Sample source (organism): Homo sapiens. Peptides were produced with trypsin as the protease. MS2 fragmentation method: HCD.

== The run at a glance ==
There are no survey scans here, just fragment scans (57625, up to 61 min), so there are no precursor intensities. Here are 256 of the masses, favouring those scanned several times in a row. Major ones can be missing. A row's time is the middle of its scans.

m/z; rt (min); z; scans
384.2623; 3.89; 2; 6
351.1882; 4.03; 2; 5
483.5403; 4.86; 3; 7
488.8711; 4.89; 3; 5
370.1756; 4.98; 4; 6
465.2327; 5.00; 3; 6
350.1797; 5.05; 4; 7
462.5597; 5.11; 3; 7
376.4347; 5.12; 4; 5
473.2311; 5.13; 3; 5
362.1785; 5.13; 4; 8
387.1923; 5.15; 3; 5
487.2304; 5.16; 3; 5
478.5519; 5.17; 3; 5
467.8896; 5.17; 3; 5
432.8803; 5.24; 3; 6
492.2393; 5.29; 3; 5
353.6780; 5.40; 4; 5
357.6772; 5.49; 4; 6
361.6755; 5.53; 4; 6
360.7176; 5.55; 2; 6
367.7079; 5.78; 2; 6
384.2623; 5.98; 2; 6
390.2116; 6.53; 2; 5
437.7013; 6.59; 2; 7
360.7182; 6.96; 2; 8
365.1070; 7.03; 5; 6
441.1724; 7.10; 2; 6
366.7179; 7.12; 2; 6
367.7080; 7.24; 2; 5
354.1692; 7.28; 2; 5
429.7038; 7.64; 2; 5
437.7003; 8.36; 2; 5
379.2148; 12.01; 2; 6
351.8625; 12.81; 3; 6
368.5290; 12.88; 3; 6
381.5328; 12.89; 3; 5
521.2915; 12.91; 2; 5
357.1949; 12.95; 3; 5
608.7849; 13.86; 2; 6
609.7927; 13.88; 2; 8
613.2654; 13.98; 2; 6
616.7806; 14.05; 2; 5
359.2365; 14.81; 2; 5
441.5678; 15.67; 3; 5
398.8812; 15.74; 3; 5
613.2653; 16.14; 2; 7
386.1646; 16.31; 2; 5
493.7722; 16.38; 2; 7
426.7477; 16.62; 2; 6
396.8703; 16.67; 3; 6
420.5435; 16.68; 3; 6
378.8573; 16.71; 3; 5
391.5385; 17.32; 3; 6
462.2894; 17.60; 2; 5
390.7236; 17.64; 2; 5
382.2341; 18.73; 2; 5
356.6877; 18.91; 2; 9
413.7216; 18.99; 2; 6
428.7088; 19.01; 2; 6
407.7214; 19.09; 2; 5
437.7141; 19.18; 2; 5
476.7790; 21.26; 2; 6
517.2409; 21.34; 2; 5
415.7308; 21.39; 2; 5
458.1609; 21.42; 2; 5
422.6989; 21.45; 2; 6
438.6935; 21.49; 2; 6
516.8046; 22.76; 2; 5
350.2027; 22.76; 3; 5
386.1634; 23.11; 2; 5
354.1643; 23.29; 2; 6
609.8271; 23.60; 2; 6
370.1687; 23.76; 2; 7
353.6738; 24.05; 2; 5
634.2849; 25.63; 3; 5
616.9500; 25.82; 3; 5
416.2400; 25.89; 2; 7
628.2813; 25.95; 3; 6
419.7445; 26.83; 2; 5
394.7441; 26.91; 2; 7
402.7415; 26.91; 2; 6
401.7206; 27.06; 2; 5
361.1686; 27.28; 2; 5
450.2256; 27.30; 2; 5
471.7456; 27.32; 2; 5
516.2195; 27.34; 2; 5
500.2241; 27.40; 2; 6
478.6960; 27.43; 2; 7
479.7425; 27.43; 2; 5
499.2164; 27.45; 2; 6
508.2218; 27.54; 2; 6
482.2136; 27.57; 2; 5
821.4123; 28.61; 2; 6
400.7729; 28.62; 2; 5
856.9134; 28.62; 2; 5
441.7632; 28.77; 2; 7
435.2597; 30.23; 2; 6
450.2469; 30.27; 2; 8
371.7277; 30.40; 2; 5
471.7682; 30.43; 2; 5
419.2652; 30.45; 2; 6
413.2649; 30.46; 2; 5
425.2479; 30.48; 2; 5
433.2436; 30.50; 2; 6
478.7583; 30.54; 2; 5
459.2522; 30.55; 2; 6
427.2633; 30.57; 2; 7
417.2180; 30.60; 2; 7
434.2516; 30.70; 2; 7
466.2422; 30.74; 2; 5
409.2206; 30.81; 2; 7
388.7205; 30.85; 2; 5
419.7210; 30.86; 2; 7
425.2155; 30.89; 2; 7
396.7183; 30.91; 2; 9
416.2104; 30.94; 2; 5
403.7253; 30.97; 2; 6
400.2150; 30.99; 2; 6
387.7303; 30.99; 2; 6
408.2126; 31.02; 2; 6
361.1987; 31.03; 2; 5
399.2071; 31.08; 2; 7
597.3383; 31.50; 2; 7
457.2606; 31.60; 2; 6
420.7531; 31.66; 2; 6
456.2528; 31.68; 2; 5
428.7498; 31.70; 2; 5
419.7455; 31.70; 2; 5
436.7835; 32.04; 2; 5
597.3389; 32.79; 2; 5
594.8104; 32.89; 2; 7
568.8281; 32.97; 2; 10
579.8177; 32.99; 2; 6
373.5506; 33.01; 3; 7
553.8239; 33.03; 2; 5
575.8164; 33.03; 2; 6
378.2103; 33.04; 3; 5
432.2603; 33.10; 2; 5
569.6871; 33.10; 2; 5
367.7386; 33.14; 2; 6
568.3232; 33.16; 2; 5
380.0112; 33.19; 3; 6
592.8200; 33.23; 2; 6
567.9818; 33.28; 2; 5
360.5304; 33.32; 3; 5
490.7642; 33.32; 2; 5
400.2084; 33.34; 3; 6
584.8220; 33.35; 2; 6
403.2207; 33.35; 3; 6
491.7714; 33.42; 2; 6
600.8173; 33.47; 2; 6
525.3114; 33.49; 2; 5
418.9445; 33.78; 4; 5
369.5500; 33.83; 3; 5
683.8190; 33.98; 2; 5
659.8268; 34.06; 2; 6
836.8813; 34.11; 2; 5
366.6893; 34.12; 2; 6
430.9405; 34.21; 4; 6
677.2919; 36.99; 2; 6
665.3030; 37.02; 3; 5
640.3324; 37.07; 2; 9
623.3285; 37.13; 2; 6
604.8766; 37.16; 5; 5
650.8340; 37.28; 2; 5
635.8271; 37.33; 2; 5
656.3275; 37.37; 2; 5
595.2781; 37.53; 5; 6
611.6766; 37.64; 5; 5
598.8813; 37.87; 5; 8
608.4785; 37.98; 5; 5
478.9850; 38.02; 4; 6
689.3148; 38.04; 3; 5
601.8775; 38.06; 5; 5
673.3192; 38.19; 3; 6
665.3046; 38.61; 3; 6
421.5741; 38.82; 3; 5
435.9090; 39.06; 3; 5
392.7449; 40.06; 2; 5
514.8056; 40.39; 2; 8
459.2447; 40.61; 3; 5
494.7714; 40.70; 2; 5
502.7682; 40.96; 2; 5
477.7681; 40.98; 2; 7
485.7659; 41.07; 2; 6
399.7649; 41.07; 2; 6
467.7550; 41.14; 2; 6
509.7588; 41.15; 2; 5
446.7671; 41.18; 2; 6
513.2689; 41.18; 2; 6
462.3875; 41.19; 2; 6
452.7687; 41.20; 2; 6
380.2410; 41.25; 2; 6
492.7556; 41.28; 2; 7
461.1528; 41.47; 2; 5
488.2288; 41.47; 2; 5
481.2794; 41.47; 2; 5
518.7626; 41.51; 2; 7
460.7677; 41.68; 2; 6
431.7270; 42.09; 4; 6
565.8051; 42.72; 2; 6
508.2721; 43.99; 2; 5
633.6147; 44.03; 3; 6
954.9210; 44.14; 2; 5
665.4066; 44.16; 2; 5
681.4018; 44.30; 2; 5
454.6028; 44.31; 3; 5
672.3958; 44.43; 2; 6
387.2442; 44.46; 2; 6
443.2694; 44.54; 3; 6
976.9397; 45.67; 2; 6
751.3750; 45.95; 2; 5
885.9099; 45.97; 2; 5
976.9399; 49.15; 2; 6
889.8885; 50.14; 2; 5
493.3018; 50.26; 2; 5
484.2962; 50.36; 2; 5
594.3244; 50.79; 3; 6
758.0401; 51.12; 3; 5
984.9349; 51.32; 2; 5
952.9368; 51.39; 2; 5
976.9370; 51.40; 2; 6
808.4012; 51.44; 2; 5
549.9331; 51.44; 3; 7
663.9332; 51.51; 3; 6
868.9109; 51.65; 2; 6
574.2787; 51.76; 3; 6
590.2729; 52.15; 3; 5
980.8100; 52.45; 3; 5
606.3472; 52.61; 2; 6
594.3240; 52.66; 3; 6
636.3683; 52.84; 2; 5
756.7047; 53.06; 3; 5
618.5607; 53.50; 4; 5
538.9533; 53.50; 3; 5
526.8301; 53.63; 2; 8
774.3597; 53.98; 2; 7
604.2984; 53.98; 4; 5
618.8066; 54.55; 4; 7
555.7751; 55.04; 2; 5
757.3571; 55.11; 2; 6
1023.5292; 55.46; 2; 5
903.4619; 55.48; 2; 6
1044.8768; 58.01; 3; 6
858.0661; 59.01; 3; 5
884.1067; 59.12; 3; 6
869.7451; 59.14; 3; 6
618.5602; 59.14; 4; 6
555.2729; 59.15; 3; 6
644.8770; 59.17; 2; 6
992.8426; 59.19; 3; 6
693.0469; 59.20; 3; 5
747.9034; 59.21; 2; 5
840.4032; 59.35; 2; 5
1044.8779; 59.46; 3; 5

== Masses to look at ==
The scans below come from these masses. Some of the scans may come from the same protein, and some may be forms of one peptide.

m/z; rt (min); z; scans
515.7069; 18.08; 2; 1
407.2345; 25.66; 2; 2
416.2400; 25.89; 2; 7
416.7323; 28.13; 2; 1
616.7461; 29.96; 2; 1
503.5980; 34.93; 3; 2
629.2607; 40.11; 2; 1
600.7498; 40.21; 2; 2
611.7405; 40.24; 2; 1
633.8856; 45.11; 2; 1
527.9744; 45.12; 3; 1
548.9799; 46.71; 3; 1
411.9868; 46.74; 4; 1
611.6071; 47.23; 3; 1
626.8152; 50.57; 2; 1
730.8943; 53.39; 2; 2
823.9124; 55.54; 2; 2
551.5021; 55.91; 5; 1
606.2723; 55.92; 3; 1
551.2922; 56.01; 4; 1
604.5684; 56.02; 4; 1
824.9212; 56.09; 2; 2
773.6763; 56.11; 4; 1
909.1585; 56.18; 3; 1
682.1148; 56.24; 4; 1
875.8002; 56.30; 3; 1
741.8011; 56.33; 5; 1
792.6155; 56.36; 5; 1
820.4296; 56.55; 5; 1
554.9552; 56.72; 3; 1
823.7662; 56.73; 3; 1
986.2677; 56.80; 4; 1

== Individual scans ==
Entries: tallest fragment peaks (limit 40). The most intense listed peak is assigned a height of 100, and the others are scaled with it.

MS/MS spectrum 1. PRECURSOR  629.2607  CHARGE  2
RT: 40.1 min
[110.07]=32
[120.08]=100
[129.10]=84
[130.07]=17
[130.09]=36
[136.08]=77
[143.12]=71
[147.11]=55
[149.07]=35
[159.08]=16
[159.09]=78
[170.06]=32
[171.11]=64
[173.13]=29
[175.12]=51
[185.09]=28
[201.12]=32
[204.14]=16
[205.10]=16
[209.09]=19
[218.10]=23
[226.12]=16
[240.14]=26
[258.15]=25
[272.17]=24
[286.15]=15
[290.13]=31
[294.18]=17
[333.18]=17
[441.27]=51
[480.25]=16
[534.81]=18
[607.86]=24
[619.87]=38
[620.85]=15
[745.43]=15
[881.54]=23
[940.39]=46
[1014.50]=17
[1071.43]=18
Rank 1: WMSEEDFE[Carbamidomethyl]K [70%]
Identified fragments: 147.11 [y1] | 333.18 [y2] | 480.25 [y3] | 940.39 [y7] | 1071.43 [y8] | 129.10 [y1-H2O] | 130.09 [y1-NH3] | 290.13 [a2] | 120.08 [imm F] | 159.09 [imm W]

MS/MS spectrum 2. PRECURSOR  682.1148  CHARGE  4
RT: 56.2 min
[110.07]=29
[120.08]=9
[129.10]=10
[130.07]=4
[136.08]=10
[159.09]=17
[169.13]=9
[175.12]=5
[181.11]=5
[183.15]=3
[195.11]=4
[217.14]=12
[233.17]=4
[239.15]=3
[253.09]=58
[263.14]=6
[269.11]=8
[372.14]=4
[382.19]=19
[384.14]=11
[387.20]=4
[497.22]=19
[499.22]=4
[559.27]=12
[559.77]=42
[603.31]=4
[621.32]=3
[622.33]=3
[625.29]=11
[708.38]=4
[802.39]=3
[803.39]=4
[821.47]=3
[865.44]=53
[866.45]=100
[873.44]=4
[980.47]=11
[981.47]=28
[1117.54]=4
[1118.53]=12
Rank 1: QKPLVNNWPC[Carbamidomethyl]NPELTLIAHLPDR [85%]
Identified fragments: 175.12 [y1] | 387.20 [y3] | 708.38 [y6] | 821.47 [y7] | 239.15 [b2-H2O] | 372.14 [internal PC[Carbamidomethyl]N] | 110.07 [imm H] | 159.09 [imm W]

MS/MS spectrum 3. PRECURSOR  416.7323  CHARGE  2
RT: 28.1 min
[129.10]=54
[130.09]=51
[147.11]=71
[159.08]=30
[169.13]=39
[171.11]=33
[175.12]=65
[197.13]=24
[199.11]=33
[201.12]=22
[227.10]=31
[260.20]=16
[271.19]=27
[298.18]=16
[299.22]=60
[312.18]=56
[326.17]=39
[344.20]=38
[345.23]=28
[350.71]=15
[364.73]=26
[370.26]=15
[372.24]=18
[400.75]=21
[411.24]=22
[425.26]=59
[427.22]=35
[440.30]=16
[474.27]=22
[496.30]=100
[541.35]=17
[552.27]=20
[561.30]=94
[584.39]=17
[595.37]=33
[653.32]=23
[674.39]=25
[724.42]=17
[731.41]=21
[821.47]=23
Rank 1: TGLSQ[Deamidated]LGR [99%]
Identified fragments: 175.12 [y1] | 345.23 [y3] | 474.27 [y4] | 561.30 [y5] | 674.39 [y6] | 731.41 [y7] | 159.08 [b2]

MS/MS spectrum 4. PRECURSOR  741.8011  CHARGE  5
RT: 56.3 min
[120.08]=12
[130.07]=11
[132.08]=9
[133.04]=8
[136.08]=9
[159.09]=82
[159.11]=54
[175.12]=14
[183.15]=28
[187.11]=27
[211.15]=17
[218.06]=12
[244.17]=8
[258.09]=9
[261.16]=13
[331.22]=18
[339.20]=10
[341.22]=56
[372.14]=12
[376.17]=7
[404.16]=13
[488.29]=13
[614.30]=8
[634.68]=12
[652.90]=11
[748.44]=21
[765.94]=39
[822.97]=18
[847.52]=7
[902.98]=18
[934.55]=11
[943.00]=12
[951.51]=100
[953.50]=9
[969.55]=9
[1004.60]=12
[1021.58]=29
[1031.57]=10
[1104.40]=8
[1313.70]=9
Rank 1: SVGC[Carbamidomethyl]PLPLQKPLVNNWPC[Carbamidomethyl]NPELTLIAHLPDRR [90%]
Identified fragments: 175.12 [y1] | 331.22 [y2] | 652.90 [y11++] | 765.94 [y13++] | 822.97 [y14++] | 902.98 [y15++] | 951.51 [y16++] | 634.68 [y16+++] | 187.11 [b2] | 404.16 [b4] | 614.30 [b6] | 943.00 [y16-NH3++] | 159.11 [a2] | 376.17 [a4] | 183.15 [internal PL-CO] | 211.15 [internal PL] | 218.06 [internal GC[Carbamidomethyl]] | 258.09 [internal C[Carbamidomethyl]P] | 339.20 [internal PLQ] | 372.14 [internal PC[Carbamidomethyl]N] | 133.04 [imm C(cam)] | 159.09 [imm W]

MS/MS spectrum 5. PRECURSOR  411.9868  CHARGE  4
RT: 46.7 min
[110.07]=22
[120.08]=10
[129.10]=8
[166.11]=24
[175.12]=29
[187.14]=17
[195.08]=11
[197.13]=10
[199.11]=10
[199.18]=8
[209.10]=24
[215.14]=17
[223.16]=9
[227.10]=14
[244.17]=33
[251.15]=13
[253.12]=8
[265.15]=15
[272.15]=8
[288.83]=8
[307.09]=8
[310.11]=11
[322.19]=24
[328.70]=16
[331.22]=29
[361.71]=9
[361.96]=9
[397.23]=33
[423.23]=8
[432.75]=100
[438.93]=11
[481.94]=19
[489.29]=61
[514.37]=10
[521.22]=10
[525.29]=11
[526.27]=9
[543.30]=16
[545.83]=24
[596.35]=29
Rank 1: NPELTLIAHLPDRR [99%]
Identified fragments: 175.12 [y1] | 331.22 [y2] | 166.11 [y2++] | 543.30 [y4] | 272.15 [y4++] | 328.70 [y5++] | 397.23 [y6++] | 265.15 [y6+++] | 432.75 [y7++] | 288.83 [y7+++] | 489.29 [y8++] | 545.83 [y9++] | 596.35 [y10++] | 525.29 [y4-H2O] | 526.27 [y4-NH3] | 195.08 [b2-NH3] | 187.14 [internal LT-CO] | 197.13 [internal LT-H2O] | 199.11 [internal PE-CO] | 209.10 [internal AH] | 215.14 [internal LT] | 223.16 [internal HL-CO] | 227.10 [internal PE] | 251.15 [internal HL] | 322.19 [internal IAH] | 110.07 [imm H]

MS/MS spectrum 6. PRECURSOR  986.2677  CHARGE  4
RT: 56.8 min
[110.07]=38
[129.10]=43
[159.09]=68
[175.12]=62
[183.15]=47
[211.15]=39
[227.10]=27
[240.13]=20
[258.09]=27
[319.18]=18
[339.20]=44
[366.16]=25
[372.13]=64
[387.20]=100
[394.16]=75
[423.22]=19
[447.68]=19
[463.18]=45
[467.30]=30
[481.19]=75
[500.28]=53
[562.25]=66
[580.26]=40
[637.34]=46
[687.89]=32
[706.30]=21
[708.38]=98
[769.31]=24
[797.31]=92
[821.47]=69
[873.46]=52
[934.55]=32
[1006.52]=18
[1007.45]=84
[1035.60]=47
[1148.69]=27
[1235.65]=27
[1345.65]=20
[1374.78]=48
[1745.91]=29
Rank 1: C[Pyro-carbamidomethyl]LHSVGC[Carbamidomethyl]PLPLQKPLVNNWPC[Carbamidomethyl]NPELTLIAHLPDR [40%]
Identified fragments: 175.12 [y1] | 387.20 [y3] | 500.28 [y4] | 637.34 [y5] | 319.18 [y5++] | 708.38 [y6] | 821.47 [y7] | 934.55 [y8] | 1035.60 [y9] | 1148.69 [y10] | 1374.78 [y12] | 687.89 [y12++] | 1745.91 [y15] | 873.46 [y15++] | 394.16 [b3] | 481.19 [b4] | 580.26 [b5] | 797.31 [b7] | 447.68 [b8++] | 1007.45 [b9] | 1345.65 [b12] | 463.18 [b4-H2O] | 562.25 [b5-H2O] | 366.16 [a3] | 769.31 [a7] | 183.15 [internal PL-CO] | 211.15 [internal PL] | 227.10 [internal PE] | 258.09 [internal C[Carbamidomethyl]P] | 339.20 [internal PLQ] | 372.13 [internal PC[Carbamidomethyl]N] | 467.30 [internal PLQK] | 110.07 [imm H] | 159.09 [imm W]

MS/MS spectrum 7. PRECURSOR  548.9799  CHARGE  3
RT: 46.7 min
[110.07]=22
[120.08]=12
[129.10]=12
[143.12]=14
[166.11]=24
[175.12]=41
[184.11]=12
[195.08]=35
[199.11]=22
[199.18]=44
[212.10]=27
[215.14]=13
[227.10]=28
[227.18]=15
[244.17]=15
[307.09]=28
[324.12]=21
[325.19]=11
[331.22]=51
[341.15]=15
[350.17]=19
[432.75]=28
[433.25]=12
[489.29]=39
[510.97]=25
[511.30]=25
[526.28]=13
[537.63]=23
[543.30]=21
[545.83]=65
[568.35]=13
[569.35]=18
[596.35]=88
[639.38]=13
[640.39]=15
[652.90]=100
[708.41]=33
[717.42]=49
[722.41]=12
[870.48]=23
The same neutral mass as scan 5, in a different charge state and at about the same time. The peaks in common include scan 5's y1, y2, y2++, y4, y7++, y8++, y9++ and y10++.
Rank 1: NPELTLIAHLPDRR [99%]
Identified fragments: 175.12 [y1] | 331.22 [y2] | 166.11 [y2++] | 543.30 [y4] | 432.75 [y7++] | 489.29 [y8++] | 545.83 [y9++] | 596.35 [y10++] | 652.90 [y11++] | 717.42 [y12++] | 510.97 [y13+++] | 212.10 [b2] | 341.15 [b3] | 526.28 [y4-NH3] | 708.41 [y12-H2O++] | 195.08 [b2-NH3] | 324.12 [b3-NH3] | 184.11 [a2] | 199.11 [internal PE-CO] | 199.18 [internal LI-CO] | 215.14 [internal LT] | 227.10 [internal PE] | 227.18 [internal LI] | 110.07 [imm H] | 511.30 [y13+++ isotope]

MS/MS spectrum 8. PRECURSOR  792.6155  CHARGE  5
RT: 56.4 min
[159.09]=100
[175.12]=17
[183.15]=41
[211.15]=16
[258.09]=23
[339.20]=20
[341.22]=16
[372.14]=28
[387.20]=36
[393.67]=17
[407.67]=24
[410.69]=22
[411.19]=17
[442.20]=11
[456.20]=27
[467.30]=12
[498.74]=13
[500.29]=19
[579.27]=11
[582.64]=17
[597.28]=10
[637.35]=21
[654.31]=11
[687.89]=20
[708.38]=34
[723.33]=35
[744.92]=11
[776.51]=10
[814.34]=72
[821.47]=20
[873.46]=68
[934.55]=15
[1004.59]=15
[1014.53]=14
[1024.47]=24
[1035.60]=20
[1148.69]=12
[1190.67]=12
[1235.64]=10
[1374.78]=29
Relative to scan 2, the neutral mass is about 1233.61 Da heavier. Recurring here: scan 2's y1, y3, y6 and y7.
Rank 1: C[Carbamidomethyl]LHSVGC[Carbamidomethyl]PLPLQKPLVNNWPC[Carbamidomethyl]NPELTLIAHLPDR [99%]
Identified fragments: 175.12 [y1] | 387.20 [y3] | 500.29 [y4] | 637.35 [y5] | 708.38 [y6] | 821.47 [y7] | 934.55 [y8] | 1035.60 [y9] | 1148.69 [y10] | 1374.78 [y12] | 687.89 [y12++] | 744.92 [y13++] | 873.46 [y15++] | 582.64 [y15+++] | 411.19 [b3] | 597.28 [b5] | 654.31 [b6] | 814.34 [b7] | 407.67 [b7++] | 456.20 [b8++] | 1024.47 [b9] | 1014.53 [b18++] | 579.27 [b5-H2O] | 183.15 [internal PL-CO] | 211.15 [internal PL] | 258.09 [internal C[Carbamidomethyl]P] | 339.20 [internal PLQ] | 372.14 [internal PC[Carbamidomethyl]N] | 467.30 [internal PLQK] | 159.09 [imm W]

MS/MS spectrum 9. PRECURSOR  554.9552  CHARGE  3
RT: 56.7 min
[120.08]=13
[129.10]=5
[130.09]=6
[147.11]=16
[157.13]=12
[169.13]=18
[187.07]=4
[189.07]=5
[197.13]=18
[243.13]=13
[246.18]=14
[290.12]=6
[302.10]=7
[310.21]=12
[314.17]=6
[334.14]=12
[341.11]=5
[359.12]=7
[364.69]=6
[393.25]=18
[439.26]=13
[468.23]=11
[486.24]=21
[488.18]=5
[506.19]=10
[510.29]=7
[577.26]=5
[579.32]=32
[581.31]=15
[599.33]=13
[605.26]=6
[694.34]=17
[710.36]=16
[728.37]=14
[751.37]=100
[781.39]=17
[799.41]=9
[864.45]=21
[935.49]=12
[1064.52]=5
Rank 1: unidentified

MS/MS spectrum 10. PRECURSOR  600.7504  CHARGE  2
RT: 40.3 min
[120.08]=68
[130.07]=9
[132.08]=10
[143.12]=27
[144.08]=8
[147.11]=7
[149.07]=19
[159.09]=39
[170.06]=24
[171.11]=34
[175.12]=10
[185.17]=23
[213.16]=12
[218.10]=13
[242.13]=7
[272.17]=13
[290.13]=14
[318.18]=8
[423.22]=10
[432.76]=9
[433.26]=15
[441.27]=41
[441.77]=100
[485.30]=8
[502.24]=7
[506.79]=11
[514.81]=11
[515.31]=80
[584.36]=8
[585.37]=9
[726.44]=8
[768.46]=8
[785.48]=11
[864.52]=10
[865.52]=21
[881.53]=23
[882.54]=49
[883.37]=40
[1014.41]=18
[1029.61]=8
Rank 1: WMSEEDFEK [99%]
Identified fragments: 147.11 [y1] | 423.22 [y3] | 883.37 [y7] | 1014.41 [y8] | 290.13 [a2] | 120.08 [imm F] | 159.09 [imm W]

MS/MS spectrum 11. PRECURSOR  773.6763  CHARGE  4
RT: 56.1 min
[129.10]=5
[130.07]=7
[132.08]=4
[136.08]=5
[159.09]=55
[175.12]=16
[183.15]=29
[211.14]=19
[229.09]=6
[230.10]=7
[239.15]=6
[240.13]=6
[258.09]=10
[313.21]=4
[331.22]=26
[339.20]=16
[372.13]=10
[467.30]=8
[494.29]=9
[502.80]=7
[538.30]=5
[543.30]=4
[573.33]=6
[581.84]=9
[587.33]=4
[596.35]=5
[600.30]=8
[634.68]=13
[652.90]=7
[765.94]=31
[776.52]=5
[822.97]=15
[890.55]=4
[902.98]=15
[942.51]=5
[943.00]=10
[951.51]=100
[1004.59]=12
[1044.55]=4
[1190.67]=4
Relative to scan 4, the neutral mass is about 613.29 Da lighter. The peaks in common include scan 4's y1, y2, y11++, y13++, y14++, y15++, y16++ and y16+++.
Rank 1: PLQKPLVNNWPC[Carbamidomethyl]NPELTLIAHLPDRR [99%]
Identified fragments: 175.12 [y1] | 331.22 [y2] | 543.30 [y4] | 596.35 [y10++] | 652.90 [y11++] | 765.94 [y13++] | 822.97 [y14++] | 902.98 [y15++] | 951.51 [y16++] | 634.68 [y16+++] | 1044.55 [y17++] | 211.14 [b2] | 339.20 [b3] | 467.30 [b4] | 890.55 [b8] | 1004.59 [b9] | 502.80 [b9++] | 1190.67 [b10] | 313.21 [y2-H2O] | 942.51 [y16-H2O++] | 943.00 [y16-NH3++] | 494.29 [b9-NH3++] | 587.33 [b10-NH3++] | 183.15 [a2] | 229.09 [internal NN] | 230.10 [internal PC[Carbamidomethyl]-CO] | 258.09 [internal PC[Carbamidomethyl]] | 372.13 [internal PC[Carbamidomethyl]N] | 538.30 [internal PLVNN] | 159.09 [imm W]

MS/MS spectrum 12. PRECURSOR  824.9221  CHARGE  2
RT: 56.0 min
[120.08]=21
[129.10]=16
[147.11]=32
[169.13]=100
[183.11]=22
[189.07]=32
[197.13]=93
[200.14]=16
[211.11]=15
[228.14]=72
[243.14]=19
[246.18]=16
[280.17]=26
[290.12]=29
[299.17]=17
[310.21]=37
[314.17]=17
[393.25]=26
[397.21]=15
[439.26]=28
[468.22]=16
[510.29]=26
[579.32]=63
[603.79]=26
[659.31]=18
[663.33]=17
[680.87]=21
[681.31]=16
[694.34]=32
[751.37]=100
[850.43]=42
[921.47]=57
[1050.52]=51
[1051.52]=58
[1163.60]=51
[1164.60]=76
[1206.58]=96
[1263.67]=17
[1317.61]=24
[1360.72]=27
Rank 1: MGTPVLEAVGDGEFVK [99%]
Identified fragments: 147.11 [y1] | 246.18 [y2] | 393.25 [y3] | 579.32 [y5] | 694.34 [y6] | 751.37 [y7] | 850.43 [y8] | 921.47 [y9] | 1050.52 [y10] | 1163.60 [y11] | 189.07 [b2] | 290.12 [b3] | 129.10 [y1-H2O] | 228.14 [internal AVG] | 310.21 [internal PVL] | 314.17 [internal LEA] | 439.26 [internal PVLE] | 510.29 [internal PVLEA] | 120.08 [imm F] | 1051.52 [y10 isotope]

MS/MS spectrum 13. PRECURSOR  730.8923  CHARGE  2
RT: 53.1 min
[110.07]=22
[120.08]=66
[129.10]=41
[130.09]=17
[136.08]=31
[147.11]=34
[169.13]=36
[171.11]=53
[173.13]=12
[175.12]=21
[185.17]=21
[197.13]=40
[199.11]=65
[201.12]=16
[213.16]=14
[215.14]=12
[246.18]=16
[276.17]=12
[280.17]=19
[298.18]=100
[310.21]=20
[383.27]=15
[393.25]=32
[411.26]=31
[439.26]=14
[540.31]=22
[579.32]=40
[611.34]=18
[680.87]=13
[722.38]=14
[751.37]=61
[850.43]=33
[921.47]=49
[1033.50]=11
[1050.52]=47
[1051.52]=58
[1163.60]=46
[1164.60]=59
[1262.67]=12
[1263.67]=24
Compared with scan 12, this peptide measures about 188.06 Da lighter. Recurring here: that scan's y2, y3, y5, y7, y8, y9, y10 and y11.
Rank 1: TPVLEAVGDGEFVK [99%]
Identified fragments: 147.11 [y1] | 246.18 [y2] | 393.25 [y3] | 579.32 [y5] | 751.37 [y7] | 850.43 [y8] | 921.47 [y9] | 1050.52 [y10] | 1163.60 [y11] | 1262.67 [y12] | 199.11 [b2] | 298.18 [b3] | 411.26 [b4] | 540.31 [b5] | 611.34 [b6] | 129.10 [y1-H2O] | 130.09 [y1-NH3] | 280.17 [b3-H2O] | 171.11 [a2] | 383.27 [a4] | 722.38 [prec-NH3++] | 169.13 [internal PV-CO] | 185.17 [internal VL-CO] | 197.13 [internal PV] | 213.16 [internal VL] | 310.21 [internal PVL] | 120.08 [imm F] | 1051.52 [y10 isotope] | 1164.60 [y11 isotope]

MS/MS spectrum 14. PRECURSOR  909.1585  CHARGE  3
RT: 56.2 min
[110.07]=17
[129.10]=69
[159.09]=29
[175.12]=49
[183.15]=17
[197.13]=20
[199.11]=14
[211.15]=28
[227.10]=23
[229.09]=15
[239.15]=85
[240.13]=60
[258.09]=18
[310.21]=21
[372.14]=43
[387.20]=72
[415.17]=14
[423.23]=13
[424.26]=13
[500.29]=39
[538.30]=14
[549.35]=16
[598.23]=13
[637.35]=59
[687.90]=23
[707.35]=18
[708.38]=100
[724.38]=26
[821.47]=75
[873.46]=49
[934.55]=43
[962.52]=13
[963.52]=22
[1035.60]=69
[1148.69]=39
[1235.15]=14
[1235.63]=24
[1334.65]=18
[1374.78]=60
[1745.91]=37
The same neutral mass as scan 2, at another charge and at about the same time. The peaks in common include that scan's y1, y3, y6 and y7.
Rank 1: QKPLVNNWPC[Carbamidomethyl]NPELTLIAHLPDR [90%]
Identified fragments: 175.12 [y1] | 387.20 [y3] | 500.29 [y4] | 637.35 [y5] | 708.38 [y6] | 821.47 [y7] | 934.55 [y8] | 1035.60 [y9] | 1148.69 [y10] | 1374.78 [y12] | 687.90 [y12++] | 1745.91 [y15] | 873.46 [y15++] | 1235.15 [y21++] | 239.15 [b2-H2O] | 240.13 [b2-NH3] | 962.52 [b8-H2O] | 963.52 [b8-NH3] | 1334.65 [b11-NH3] | 183.15 [internal PL-CO] | 199.11 [internal PE-CO] | 211.15 [internal PL] | 227.10 [internal PE] | 229.09 [internal NN] | 258.09 [internal PC[Carbamidomethyl]] | 310.21 [internal PLV] | 372.14 [internal PC[Carbamidomethyl]N] | 415.17 [internal NNW] | 424.26 [internal PLVN] | 538.30 [internal PLVNN] | 598.23 [internal PC[Carbamidomethyl]NPE] | 724.38 [internal PLVNNW] | 110.07 [imm H] | 159.09 [imm W]

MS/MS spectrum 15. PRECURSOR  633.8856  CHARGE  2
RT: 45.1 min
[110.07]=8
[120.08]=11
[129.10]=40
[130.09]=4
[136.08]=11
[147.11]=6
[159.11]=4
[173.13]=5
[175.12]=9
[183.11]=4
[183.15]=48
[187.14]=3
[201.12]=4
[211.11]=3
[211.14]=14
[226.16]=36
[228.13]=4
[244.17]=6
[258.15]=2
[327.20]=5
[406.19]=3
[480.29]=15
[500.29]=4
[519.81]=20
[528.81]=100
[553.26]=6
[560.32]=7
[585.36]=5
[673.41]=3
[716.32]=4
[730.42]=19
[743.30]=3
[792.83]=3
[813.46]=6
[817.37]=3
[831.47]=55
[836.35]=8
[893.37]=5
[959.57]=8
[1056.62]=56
Rank 1: PIPKTGLSQLGR [99%]
Identified fragments: 175.12 [y1] | 560.32 [y5] | 673.41 [y6] | 730.42 [y7] | 831.47 [y8] | 959.57 [y9] | 480.29 [y9++] | 1056.62 [y10] | 528.81 [y10++] | 585.36 [y11++] | 211.14 [b2] | 813.46 [y8-H2O] | 519.81 [y10-H2O++] | 183.15 [a2] | 173.13 [internal LS-CO] | 183.11 [internal LS-H2O] | 201.12 [internal LS] | 226.16 [internal PK] | 258.15 [internal GLS] | 327.20 [internal PKT]

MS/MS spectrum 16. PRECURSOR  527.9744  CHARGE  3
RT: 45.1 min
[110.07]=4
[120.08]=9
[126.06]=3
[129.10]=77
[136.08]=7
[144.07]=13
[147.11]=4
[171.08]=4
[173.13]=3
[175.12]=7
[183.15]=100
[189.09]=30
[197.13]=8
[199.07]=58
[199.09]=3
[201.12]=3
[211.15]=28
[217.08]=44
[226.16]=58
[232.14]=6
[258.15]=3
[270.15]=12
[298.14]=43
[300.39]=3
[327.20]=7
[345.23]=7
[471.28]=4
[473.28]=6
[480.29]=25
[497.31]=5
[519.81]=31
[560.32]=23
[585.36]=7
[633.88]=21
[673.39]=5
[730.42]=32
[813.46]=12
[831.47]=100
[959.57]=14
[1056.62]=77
Against scan 15, the neutral mass is about 315.14 Da heavier. Shared peaks include that scan's y5, y6, y7, y8, y9, y9++, y10 and y11++.
Rank 1: DTVPIPKTGLSQLGR [99%]
Identified fragments: 175.12 [y1] | 232.14 [y2] | 345.23 [y3] | 473.28 [y4] | 560.32 [y5] | 673.39 [y6] | 730.42 [y7] | 831.47 [y8] | 959.57 [y9] | 480.29 [y9++] | 1056.62 [y10] | 585.36 [y11++] | 633.88 [y12++] | 217.08 [b2] | 813.46 [y8-H2O] | 471.28 [y9-H2O++] | 519.81 [y10-H2O++] | 199.07 [b2-H2O] | 298.14 [b3-H2O] | 189.09 [a2] | 173.13 [internal TV-CO] | 183.15 [internal PI-CO] | 197.13 [internal VP] | 201.12 [internal TV] | 211.15 [internal PI] | 226.16 [internal PK] | 258.15 [internal GLS] | 327.20 [internal PKT] | 497.31 [internal PKTGL]

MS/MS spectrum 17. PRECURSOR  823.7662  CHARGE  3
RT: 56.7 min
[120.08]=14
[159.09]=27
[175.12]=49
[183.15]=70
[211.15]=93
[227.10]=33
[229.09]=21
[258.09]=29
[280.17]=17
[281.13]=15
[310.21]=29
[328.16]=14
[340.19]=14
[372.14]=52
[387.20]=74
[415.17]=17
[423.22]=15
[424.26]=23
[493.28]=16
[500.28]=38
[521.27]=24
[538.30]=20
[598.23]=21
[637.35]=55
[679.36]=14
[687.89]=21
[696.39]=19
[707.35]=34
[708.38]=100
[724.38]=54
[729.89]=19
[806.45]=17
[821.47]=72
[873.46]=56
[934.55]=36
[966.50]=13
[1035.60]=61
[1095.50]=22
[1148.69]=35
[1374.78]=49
Relative to scan 2, this peptide measures about 256.15 Da lighter. The peaks in common include scan 2's y1, y3, y6 and y7.
Rank 1: PLVNNWPC[Carbamidomethyl]NPELTLIAHLPDR [99%]
Identified fragments: 175.12 [y1] | 387.20 [y3] | 500.28 [y4] | 637.35 [y5] | 708.38 [y6] | 821.47 [y7] | 934.55 [y8] | 1035.60 [y9] | 1148.69 [y10] | 1374.78 [y12] | 687.89 [y12++] | 873.46 [y15++] | 966.50 [y16++] | 211.15 [b2] | 310.21 [b3] | 424.26 [b4] | 538.30 [b5] | 724.38 [b6] | 1095.50 [b9] | 521.27 [b5-NH3] | 707.35 [b6-NH3] | 183.15 [a2] | 696.39 [a6] | 227.10 [internal PE] | 229.09 [internal NN] | 258.09 [internal PC[Carbamidomethyl]] | 328.16 [internal VNN] | 340.19 [internal PEL] | 372.14 [internal PC[Carbamidomethyl]N] | 415.17 [internal NNW] | 598.23 [internal PC[Carbamidomethyl]NPE] | 159.09 [imm W]

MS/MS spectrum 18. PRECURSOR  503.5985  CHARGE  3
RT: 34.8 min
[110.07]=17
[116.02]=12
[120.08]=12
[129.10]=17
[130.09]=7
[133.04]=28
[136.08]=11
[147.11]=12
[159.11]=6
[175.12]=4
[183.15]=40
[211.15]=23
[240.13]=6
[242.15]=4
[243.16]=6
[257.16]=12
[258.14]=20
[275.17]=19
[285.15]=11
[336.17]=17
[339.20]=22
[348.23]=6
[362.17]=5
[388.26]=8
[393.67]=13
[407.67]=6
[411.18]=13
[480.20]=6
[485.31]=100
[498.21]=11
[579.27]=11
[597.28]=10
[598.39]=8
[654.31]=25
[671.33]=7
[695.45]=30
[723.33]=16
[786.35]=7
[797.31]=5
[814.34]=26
Compared with scan 8, this peptide measures about 2450.27 Da lighter. Shared peaks include that scan's b3, b5, b6, b7 and b7++.
Rank 1: C[Carbamidomethyl]LHSVGC[Carbamidomethyl]PLPLQK [99%]
Identified fragments: 147.11 [y1] | 275.17 [y2] | 388.26 [y3] | 485.31 [y4] | 243.16 [y4++] | 598.39 [y5] | 695.45 [y6] | 348.23 [y6++] | 411.18 [b3] | 498.21 [b4] | 597.28 [b5] | 654.31 [b6] | 814.34 [b7] | 407.67 [b7++] | 129.10 [y1-H2O] | 130.09 [y1-NH3] | 257.16 [y2-H2O] | 258.14 [y2-NH3] | 480.20 [b4-H2O] | 579.27 [b5-H2O] | 133.04 [a1] | 183.15 [internal PL-CO] | 211.15 [internal PL] | 242.15 [internal LQ] | 339.20 [internal PLQ] | 110.07 [imm H]

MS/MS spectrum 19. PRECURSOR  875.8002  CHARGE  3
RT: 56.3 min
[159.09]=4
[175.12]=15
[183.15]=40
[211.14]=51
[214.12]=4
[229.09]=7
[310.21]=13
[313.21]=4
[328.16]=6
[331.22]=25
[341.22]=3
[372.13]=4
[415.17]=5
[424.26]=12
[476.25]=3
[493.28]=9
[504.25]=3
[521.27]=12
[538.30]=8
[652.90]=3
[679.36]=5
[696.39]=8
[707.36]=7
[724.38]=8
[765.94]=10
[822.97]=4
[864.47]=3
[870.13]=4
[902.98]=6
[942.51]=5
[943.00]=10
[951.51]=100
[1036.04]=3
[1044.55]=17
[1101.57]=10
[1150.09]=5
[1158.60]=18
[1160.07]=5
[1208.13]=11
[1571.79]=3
Relative to scan 17, the neutral mass is about 156.10 Da heavier. Shared peaks include that scan's b2, b3, b4, b5, b6 and y1. Shifted by that mass, divided by the ion's charge: scan 17's y12++ to 765.94 (y13++ here), y15++ to 951.51 (y16++ here), y16++ to 1044.55 (y17++ here).
Rank 1: PLVNNWPC[Carbamidomethyl]NPELTLIAHLPDRR [99%]
Identified fragments: 175.12 [y1] | 331.22 [y2] | 652.90 [y11++] | 765.94 [y13++] | 822.97 [y14++] | 902.98 [y15++] | 951.51 [y16++] | 1044.55 [y17++] | 1101.57 [y18++] | 1158.60 [y19++] | 1208.13 [y20++] | 211.14 [b2] | 310.21 [b3] | 424.26 [b4] | 538.30 [b5] | 724.38 [b6] | 313.21 [y2-H2O] | 942.51 [y16-H2O++] | 943.00 [y16-NH3++] | 1036.04 [y17-NH3++] | 1150.09 [y19-NH3++] | 521.27 [b5-NH3] | 707.36 [b6-NH3] | 183.15 [a2] | 696.39 [a6] | 870.13 [prec-NH3+++] | 214.12 [internal VN] | 229.09 [internal NN] | 328.16 [internal VNN] | 372.13 [internal PC[Carbamidomethyl]N] | 415.17 [internal NNW] | 159.09 [imm W]

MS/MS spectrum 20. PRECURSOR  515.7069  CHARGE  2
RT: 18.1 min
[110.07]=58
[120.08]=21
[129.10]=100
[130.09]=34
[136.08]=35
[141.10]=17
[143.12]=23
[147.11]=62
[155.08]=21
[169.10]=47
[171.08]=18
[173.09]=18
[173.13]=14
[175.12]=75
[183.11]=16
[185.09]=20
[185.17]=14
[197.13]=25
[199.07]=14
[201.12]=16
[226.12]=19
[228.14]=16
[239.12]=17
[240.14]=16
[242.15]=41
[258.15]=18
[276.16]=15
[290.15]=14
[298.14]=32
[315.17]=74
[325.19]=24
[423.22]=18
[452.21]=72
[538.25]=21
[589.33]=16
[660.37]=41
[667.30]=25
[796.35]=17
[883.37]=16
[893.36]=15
Against scan 10, this peptide measures about 170.09 Da lighter. Shared peaks include that scan's y1, y3 and y7.
Rank 1: M[Oxidation]SEEDFEK [99%]
Identified fragments: 147.11 [y1] | 276.16 [y2] | 423.22 [y3] | 538.25 [y4] | 667.30 [y5] | 796.35 [y6] | 883.37 [y7] | 129.10 [y1-H2O] | 130.09 [y1-NH3] | 258.15 [y2-H2O] | 171.08 [b2-CH4SO] | 120.08 [imm F]

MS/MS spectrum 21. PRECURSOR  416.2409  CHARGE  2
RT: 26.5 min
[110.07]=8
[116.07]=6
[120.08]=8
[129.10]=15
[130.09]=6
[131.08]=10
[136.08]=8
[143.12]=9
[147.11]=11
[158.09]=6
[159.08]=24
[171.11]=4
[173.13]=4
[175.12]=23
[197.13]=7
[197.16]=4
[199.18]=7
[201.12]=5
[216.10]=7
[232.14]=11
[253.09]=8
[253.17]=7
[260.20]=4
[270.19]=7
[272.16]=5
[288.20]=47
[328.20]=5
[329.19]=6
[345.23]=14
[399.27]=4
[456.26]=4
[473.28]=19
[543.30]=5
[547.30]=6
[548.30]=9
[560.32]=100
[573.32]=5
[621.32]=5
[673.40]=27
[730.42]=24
Relative to scan 3, this peptide measures about 0.98 Da lighter. Recurring here: scan 3's b2, y1 and y3. Moved by the same mass: that scan's y4 to 473.28, y5 to 560.32, y6 to 673.40, y7 to 730.42.
Rank 1: TGLSQLGR [99%]
Identified fragments: 175.12 [y1] | 232.14 [y2] | 345.23 [y3] | 473.28 [y4] | 560.32 [y5] | 673.40 [y6] | 730.42 [y7] | 159.08 [b2] | 272.16 [b3] | 158.09 [y1-NH3] | 328.20 [y3-NH3] | 456.26 [y4-NH3] | 543.30 [y5-NH3] | 131.08 [a2] | 143.12 [internal GL-CO] | 171.11 [internal GL] | 173.13 [internal LS-CO] | 201.12 [internal LS] | 216.10 [internal SQ]

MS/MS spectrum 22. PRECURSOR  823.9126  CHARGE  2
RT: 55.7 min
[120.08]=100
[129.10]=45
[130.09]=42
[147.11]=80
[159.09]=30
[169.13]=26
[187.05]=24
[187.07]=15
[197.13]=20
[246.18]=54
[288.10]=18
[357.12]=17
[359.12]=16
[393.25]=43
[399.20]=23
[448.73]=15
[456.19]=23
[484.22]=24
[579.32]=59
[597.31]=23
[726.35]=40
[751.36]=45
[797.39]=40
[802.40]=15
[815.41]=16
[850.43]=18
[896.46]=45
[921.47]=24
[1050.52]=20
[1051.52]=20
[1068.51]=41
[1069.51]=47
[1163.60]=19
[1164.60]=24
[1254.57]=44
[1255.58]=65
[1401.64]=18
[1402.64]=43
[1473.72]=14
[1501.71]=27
Relative to scan 12, this peptide measures about 2.02 Da lighter. Shared peaks include that scan's y2, y3, y5, y7, y8, y9, y10 and y11. Shifted by that mass: that scan's b3 to 288.10.
Rank 1: M[Oxidation]GT[Dehydrated]PVLEAVGDGEFVK [80%]
Identified fragments: 147.11 [y1] | 246.18 [y2] | 393.25 [y3] | 579.32 [y5] | 751.36 [y7] | 850.43 [y8] | 921.47 [y9] | 1050.52 [y10] | 1163.60 [y11] | 288.10 [b3] | 484.22 [b5] | 597.31 [b6] | 726.35 [b7] | 797.39 [b8] | 896.46 [b9] | 1068.51 [b11] | 1254.57 [b13] | 1401.64 [b14] | 129.10 [y1-H2O] | 130.09 [y1-NH3] | 187.05 [b2-H2O] | 169.13 [internal PV-CO] | 187.07 [internal GE] | 197.13 [internal PV] | 359.12 [internal GDGE] | 120.08 [imm F] | 1051.52 [y10 isotope] | 1069.51 [b11 isotope] | 1164.60 [y11 isotope] | 1255.58 [b13 isotope]

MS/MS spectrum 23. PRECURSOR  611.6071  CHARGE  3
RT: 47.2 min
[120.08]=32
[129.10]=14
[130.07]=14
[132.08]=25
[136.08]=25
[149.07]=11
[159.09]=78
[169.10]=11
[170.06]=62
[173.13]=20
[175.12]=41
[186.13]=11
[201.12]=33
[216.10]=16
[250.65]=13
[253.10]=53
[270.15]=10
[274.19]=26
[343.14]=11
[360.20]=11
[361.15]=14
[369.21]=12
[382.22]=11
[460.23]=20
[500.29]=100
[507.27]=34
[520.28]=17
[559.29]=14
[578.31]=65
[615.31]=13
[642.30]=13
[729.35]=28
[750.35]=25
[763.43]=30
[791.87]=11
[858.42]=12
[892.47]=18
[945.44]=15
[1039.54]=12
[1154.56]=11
Rank 1: WM[Oxidation]SEEDFEK[Carbamidomethyl]AFNAR [85%]
Identified fragments: 175.12 [y1] | 360.20 [y3] | 507.27 [y4] | 578.31 [y5] | 763.43 [y6] | 382.22 [y6++] | 892.47 [y7] | 1039.54 [y8] | 520.28 [y8++] | 1154.56 [y9] | 642.30 [y10++] | 750.35 [y12++] | 120.08 [imm F] | 159.09 [imm W]

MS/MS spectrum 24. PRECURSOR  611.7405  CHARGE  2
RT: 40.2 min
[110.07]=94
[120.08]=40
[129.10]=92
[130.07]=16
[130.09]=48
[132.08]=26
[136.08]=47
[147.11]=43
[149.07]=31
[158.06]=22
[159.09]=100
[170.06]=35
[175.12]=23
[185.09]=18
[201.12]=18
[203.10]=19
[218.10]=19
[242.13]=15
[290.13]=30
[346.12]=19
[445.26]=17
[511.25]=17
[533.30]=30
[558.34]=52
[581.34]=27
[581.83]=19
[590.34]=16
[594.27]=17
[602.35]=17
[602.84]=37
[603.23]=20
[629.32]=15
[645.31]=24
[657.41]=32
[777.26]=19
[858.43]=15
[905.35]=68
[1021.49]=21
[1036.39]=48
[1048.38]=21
Rank 1: WMSEEDFEK with a sodium ion in place of a proton (+21.982 Da) (unlocalised) [40%]
Identified fragments: 147.11 [y1] | 905.35 [y7] | 1036.39 [y8] | 129.10 [y1-H2O] | 130.09 [y1-NH3] | 290.13 [a2] | 603.23 [prec-NH3++] | 120.08 [imm F] | 159.09 [imm W]

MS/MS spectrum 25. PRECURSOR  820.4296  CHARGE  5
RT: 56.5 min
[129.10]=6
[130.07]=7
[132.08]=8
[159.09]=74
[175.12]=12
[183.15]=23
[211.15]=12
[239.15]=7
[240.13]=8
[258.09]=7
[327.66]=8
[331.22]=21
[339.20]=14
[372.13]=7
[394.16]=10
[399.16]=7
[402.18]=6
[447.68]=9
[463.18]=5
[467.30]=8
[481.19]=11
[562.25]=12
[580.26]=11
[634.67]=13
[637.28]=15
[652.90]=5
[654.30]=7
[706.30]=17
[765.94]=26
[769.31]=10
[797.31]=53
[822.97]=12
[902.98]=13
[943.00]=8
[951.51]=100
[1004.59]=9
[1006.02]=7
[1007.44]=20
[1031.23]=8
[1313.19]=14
Rank 1: C[Pyro-carbamidomethyl]LHSVGC[Carbamidomethyl]PLPLQKPLVNNWPC[Carbamidomethyl]NPELTLIAHLPDRR [40%]
Identified fragments: 175.12 [y1] | 331.22 [y2] | 652.90 [y11++] | 765.94 [y13++] | 822.97 [y14++] | 902.98 [y15++] | 951.51 [y16++] | 634.67 [y16+++] | 1313.19 [y22++] | 1031.23 [y26+++] | 394.16 [b3] | 481.19 [b4] | 580.26 [b5] | 637.28 [b6] | 797.31 [b7] | 399.16 [b7++] | 447.68 [b8++] | 1007.44 [b9] | 1006.02 [b18++] | 943.00 [y16-NH3++] | 463.18 [b4-H2O] | 562.25 [b5-H2O] | 769.31 [a7] | 183.15 [internal PL-CO] | 211.15 [internal PL] | 258.09 [internal C[Carbamidomethyl]P] | 339.20 [internal PLQ] | 372.13 [internal PC[Carbamidomethyl]N] | 467.30 [internal PLQK] | 159.09 [imm W]

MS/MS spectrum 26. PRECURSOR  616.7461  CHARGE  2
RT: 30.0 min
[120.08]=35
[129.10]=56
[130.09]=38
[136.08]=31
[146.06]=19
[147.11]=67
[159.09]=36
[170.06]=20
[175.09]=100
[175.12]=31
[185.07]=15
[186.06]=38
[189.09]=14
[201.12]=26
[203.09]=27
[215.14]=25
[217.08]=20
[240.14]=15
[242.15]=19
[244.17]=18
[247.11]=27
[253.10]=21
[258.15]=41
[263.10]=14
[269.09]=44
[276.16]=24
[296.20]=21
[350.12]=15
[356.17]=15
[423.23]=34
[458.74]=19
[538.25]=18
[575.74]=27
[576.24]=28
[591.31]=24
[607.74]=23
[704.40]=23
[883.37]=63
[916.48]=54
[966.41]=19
Relative to scan 10, this peptide measures about 31.99 Da heavier. Recurring here: that scan's y1, y3 and y7.
Rank 1: WM[Dioxidation]SEEDFEK [80%]; alternatively W[Dioxidation]MSEEDFEK [10%]
Identified fragments, assuming the first: 147.11 [y1] | 276.16 [y2] | 423.23 [y3] | 538.25 [y4] | 883.37 [y7] | 350.12 [b2] | 129.10 [y1-H2O] | 130.09 [y1-NH3] | 258.15 [y2-H2O] | 607.74 [prec-H2O++] | 120.08 [imm F] | 159.09 [imm W]

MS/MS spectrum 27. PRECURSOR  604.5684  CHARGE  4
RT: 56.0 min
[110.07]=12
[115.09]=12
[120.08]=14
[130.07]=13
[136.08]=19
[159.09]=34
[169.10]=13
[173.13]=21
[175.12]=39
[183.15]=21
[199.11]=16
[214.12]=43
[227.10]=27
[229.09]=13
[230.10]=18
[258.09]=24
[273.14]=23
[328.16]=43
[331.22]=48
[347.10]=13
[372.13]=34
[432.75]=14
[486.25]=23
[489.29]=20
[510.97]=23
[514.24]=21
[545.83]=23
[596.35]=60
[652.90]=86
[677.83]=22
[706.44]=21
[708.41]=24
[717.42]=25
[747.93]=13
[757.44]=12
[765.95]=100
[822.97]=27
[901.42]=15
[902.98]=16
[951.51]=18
Relative to scan 19, the neutral mass is about 210.13 Da lighter. Recurring here: scan 19's y1, y2, y11++, y13++, y14++, y15++ and y16++. Shifted by that mass: scan 19's b4 to 214.12 (b2 here), b5 to 328.16 (b3 here), b6 to 514.24 (b4 here).
Rank 1: VNNWPC[Carbamidomethyl]NPELTLIAHLPDRR [99%]
Identified fragments: 175.12 [y1] | 331.22 [y2] | 432.75 [y7++] | 489.29 [y8++] | 545.83 [y9++] | 596.35 [y10++] | 652.90 [y11++] | 717.42 [y12++] | 765.95 [y13++] | 510.97 [y13+++] | 822.97 [y14++] | 902.98 [y15++] | 951.51 [y16++] | 214.12 [b2] | 328.16 [b3] | 514.24 [b4] | 708.41 [y12-H2O++] | 757.44 [y13-NH3++] | 486.25 [a4] | 199.11 [internal PE-CO] | 227.10 [internal PE] | 229.09 [internal NN] | 230.10 [internal PC[Carbamidomethyl]-CO] | 258.09 [internal PC[Carbamidomethyl]] | 372.13 [internal PC[Carbamidomethyl]N] | 110.07 [imm H] | 159.09 [imm W]

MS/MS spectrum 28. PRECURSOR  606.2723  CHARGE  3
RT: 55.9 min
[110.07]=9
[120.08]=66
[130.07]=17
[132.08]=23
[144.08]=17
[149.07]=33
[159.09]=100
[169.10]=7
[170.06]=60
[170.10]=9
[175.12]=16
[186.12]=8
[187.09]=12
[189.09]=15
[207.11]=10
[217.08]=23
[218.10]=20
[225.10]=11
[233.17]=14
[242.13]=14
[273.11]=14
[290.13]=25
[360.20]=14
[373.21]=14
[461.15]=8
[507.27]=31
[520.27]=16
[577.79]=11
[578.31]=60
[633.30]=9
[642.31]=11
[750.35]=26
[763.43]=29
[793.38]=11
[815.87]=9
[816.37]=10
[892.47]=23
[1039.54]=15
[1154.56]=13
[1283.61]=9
Compared with scan 23, this peptide measures about 16.00 Da lighter. Shared peaks include scan 23's y5, y6, y7, y8, y8++, y9, y10++ and y12++.
Rank 1: WMSEEDFEK[Carbamidomethyl]AFNAR [90%]
Identified fragments: 175.12 [y1] | 360.20 [y3] | 507.27 [y4] | 578.31 [y5] | 763.43 [y6] | 892.47 [y7] | 1039.54 [y8] | 520.27 [y8++] | 1154.56 [y9] | 577.79 [y9++] | 1283.61 [y10] | 642.31 [y10++] | 750.35 [y12++] | 815.87 [y13++] | 633.30 [y10-H2O++] | 290.13 [a2] | 189.09 [internal SE-CO] | 217.08 [internal SE] | 461.15 [internal SEED] | 120.08 [imm F] | 159.09 [imm W] | 816.37 [y13++ isotope]

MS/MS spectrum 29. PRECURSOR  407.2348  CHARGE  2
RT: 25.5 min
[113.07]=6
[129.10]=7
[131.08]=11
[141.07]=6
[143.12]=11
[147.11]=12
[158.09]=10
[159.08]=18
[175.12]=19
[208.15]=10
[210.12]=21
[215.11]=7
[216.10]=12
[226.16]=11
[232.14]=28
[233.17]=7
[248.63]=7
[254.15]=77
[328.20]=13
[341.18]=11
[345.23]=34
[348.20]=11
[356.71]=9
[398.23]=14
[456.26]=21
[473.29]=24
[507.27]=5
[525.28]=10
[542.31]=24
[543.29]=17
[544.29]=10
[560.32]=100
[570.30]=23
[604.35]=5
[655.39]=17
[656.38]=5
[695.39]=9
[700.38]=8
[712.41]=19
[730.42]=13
Relative to scan 21, this peptide measures about 18.01 Da lighter. The peaks in common include that scan's b2, y1, y2, y3 and y4. Shifted by that mass: that scan's y5 to 542.31, y6 to 655.39, y7 to 712.41.
Rank 1: TGLS[Dehydrated]QLGR [85%]
Identified fragments: 175.12 [y1] | 232.14 [y2] | 345.23 [y3] | 473.29 [y4] | 542.31 [y5] | 655.39 [y6] | 328.20 [y6++] | 712.41 [y7] | 356.71 [y7++] | 159.08 [b2] | 341.18 [b4] | 158.09 [y1-NH3] | 215.11 [y2-NH3] | 456.26 [y4-NH3] | 525.28 [y5-NH3] | 695.39 [y7-NH3] | 348.20 [y7-NH3++] | 141.07 [b2-H2O] | 254.15 [b3-H2O] | 131.08 [a2] | 398.23 [prec-H2O++]

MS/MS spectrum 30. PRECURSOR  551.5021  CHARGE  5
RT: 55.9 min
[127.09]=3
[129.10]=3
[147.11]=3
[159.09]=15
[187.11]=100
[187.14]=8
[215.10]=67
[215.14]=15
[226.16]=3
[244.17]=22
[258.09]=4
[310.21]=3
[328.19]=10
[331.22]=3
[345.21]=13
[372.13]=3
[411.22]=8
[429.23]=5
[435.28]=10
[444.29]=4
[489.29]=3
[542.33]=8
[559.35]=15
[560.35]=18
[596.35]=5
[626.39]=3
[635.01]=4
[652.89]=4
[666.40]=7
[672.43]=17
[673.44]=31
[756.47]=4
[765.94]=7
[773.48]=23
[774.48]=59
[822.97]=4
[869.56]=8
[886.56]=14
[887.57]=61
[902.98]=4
Relative to scan 19, the neutral mass is about 128.10 Da heavier. Recurring here: scan 19's y2, y11++, y13++, y14++ and y15++. Shifted by that mass: scan 19's b5 to 666.40 (b6 here).
Rank 1: KPLVNNWPC[Carbamidomethyl]NPELTLIAHLPDRR [90%]
Identified fragments: 331.22 [y2] | 489.29 [y8++] | 596.35 [y10++] | 652.89 [y11++] | 765.94 [y13++] | 822.97 [y14++] | 902.98 [y15++] | 226.16 [b2] | 666.40 [b6] | 159.09 [imm W]

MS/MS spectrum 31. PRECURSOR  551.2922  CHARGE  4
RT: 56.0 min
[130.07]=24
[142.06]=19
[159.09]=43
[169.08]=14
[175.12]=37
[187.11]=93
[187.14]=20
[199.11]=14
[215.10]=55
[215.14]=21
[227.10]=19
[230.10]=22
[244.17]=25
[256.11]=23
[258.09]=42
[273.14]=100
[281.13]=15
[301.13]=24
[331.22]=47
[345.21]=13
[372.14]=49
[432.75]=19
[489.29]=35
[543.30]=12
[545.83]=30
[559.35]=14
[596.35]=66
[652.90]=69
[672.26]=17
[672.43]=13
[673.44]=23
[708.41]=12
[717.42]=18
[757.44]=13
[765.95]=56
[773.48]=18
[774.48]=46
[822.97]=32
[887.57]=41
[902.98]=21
Against scan 27, this peptide measures about 213.10 Da lighter. Shared peaks include that scan's y8++, y9++, y10++, y11++, y12++, y13++, y14++ and y15++. Shifted by that mass: scan 27's b4 to 301.13 (b2 here).
Rank 1: NWPC[Carbamidomethyl]NPELTLIAHLPDRR [99%]
Identified fragments: 175.12 [y1] | 331.22 [y2] | 543.30 [y4] | 432.75 [y7++] | 489.29 [y8++] | 545.83 [y9++] | 596.35 [y10++] | 652.90 [y11++] | 717.42 [y12++] | 765.95 [y13++] | 822.97 [y14++] | 902.98 [y15++] | 301.13 [b2] | 672.26 [b5] | 708.41 [y12-H2O++] | 757.44 [y13-NH3++] | 273.14 [a2] | 187.14 [internal LT-CO] | 199.11 [internal PE-CO] | 215.14 [internal LT] | 227.10 [internal PE] | 230.10 [internal PC[Carbamidomethyl]-CO] | 258.09 [internal PC[Carbamidomethyl]] | 372.14 [internal PC[Carbamidomethyl]N] | 159.09 [imm W]

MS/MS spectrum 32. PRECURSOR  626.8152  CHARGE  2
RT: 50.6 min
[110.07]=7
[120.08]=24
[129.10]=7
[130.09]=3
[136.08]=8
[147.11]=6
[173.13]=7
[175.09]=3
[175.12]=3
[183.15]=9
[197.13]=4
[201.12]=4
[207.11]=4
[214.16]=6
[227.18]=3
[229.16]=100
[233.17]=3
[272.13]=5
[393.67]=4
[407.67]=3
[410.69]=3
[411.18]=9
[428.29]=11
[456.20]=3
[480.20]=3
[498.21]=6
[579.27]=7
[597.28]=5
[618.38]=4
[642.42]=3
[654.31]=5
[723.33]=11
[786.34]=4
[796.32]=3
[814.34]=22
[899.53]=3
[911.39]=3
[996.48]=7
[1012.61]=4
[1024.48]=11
Against scan 18, this peptide measures about 256.16 Da lighter. The peaks in common include that scan's b3, b4, b5, b6, b7 and b7++. Moved by the same mass: scan 18's y4 to 229.16 (y2 here).
Rank 1: C[Carbamidomethyl]LHSVGC[Carbamidomethyl]PLPL [99%]
Identified fragments: 229.16 [y2] | 411.18 [b3] | 498.21 [b4] | 597.28 [b5] | 654.31 [b6] | 814.34 [b7] | 407.67 [b7++] | 911.39 [b8] | 456.20 [b8++] | 1024.48 [b9] | 480.20 [b4-H2O] | 579.27 [b5-H2O] | 796.32 [b7-H2O] | 786.34 [a7] | 996.48 [a9] | 110.07 [imm H]

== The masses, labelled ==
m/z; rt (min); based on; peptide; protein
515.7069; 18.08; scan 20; M[Oxidation]SEEDFEK; PCK1
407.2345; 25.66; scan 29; TGLS[Dehydrated]QLGR; PCK1
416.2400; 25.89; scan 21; TGLSQLGR; PCK1
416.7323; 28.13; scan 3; TGLSQ[Deamidated]LGR; PCK1
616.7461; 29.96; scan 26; WM[Dioxidation]SEEDFEK (site uncertain); PCK1
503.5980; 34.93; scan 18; C[Carbamidomethyl]LHSVGC[Carbamidomethyl]PLPLQK; PCK1
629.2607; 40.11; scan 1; WMSEEDFE[Carbamidomethyl]K (uncertain); PCK1, if the peptide is right
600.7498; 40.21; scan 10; WMSEEDFEK; PCK1
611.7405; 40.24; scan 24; WMSEEDFEK with a sodium ion in place of a proton (+21.982 Da) (unlocalised) (only a guess); PCK1, if the peptide is right
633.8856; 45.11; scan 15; PIPKTGLSQLGR; PCK1
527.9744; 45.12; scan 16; DTVPIPKTGLSQLGR; PCK1
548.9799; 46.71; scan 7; NPELTLIAHLPDRR; PCK1
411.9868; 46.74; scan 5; NPELTLIAHLPDRR; PCK1
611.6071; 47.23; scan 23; WM[Oxidation]SEEDFEK[Carbamidomethyl]AFNAR; PCK1
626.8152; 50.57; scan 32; C[Carbamidomethyl]LHSVGC[Carbamidomethyl]PLPL; PCK1
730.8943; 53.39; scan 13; TPVLEAVGDGEFVK; PCK1
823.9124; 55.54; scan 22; M[Oxidation]GT[Dehydrated]PVLEAVGDGEFVK (uncertain); PCK1, if the peptide is right
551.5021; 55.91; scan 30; KPLVNNWPC[Carbamidomethyl]NPELTLIAHLPDRR; PCK1
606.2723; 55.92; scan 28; WMSEEDFEK[Carbamidomethyl]AFNAR; PCK1
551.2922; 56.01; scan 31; NWPC[Carbamidomethyl]NPELTLIAHLPDRR; PCK1
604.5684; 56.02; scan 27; VNNWPC[Carbamidomethyl]NPELTLIAHLPDRR; PCK1
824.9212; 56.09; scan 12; MGTPVLEAVGDGEFVK; PCK1
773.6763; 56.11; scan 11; PLQKPLVNNWPC[Carbamidomethyl]NPELTLIAHLPDRR; PCK1
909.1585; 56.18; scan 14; QKPLVNNWPC[Carbamidomethyl]NPELTLIAHLPDR; PCK1
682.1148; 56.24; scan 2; QKPLVNNWPC[Carbamidomethyl]NPELTLIAHLPDR; PCK1
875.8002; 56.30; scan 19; PLVNNWPC[Carbamidomethyl]NPELTLIAHLPDRR; PCK1
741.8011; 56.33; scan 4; SVGC[Carbamidomethyl]PLPLQKPLVNNWPC[Carbamidomethyl]NPELTLIAHLPDRR; PCK1
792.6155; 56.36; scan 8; C[Carbamidomethyl]LHSVGC[Carbamidomethyl]PLPLQKPLVNNWPC[Carbamidomethyl]NPELTLIAHLPDR; PCK1
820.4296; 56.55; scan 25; C[Pyro-carbamidomethyl]LHSVGC[Carbamidomethyl]PLPLQKPLVNNWPC[Carbamidomethyl]NPELTLIAHLPDRR (only a guess); PCK1, if the peptide is right
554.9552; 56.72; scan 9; unassigned; -
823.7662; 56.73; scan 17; PLVNNWPC[Carbamidomethyl]NPELTLIAHLPDR; PCK1
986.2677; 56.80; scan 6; C[Pyro-carbamidomethyl]LHSVGC[Carbamidomethyl]PLPLQKPLVNNWPC[Carbamidomethyl]NPELTLIAHLPDR (only a guess); PCK1, if the peptide is right

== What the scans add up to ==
- Scans 2, 3, 4, 5, 7, 8, 10, 11, 12, 13, 14, 15, 16, 17, 18, 19, 20, 21, 23, 26, 27, 28, 29, 30, 31 and 32: 20 peptides of Phosphoenolpyruvate carboxykinase, cytosolic [GTP] (PCK1, P35558). These scans cover residues 101-129 and 176-226 of its 622 residues. Scans 1, 6, 22, 24 and 25 may belong here too.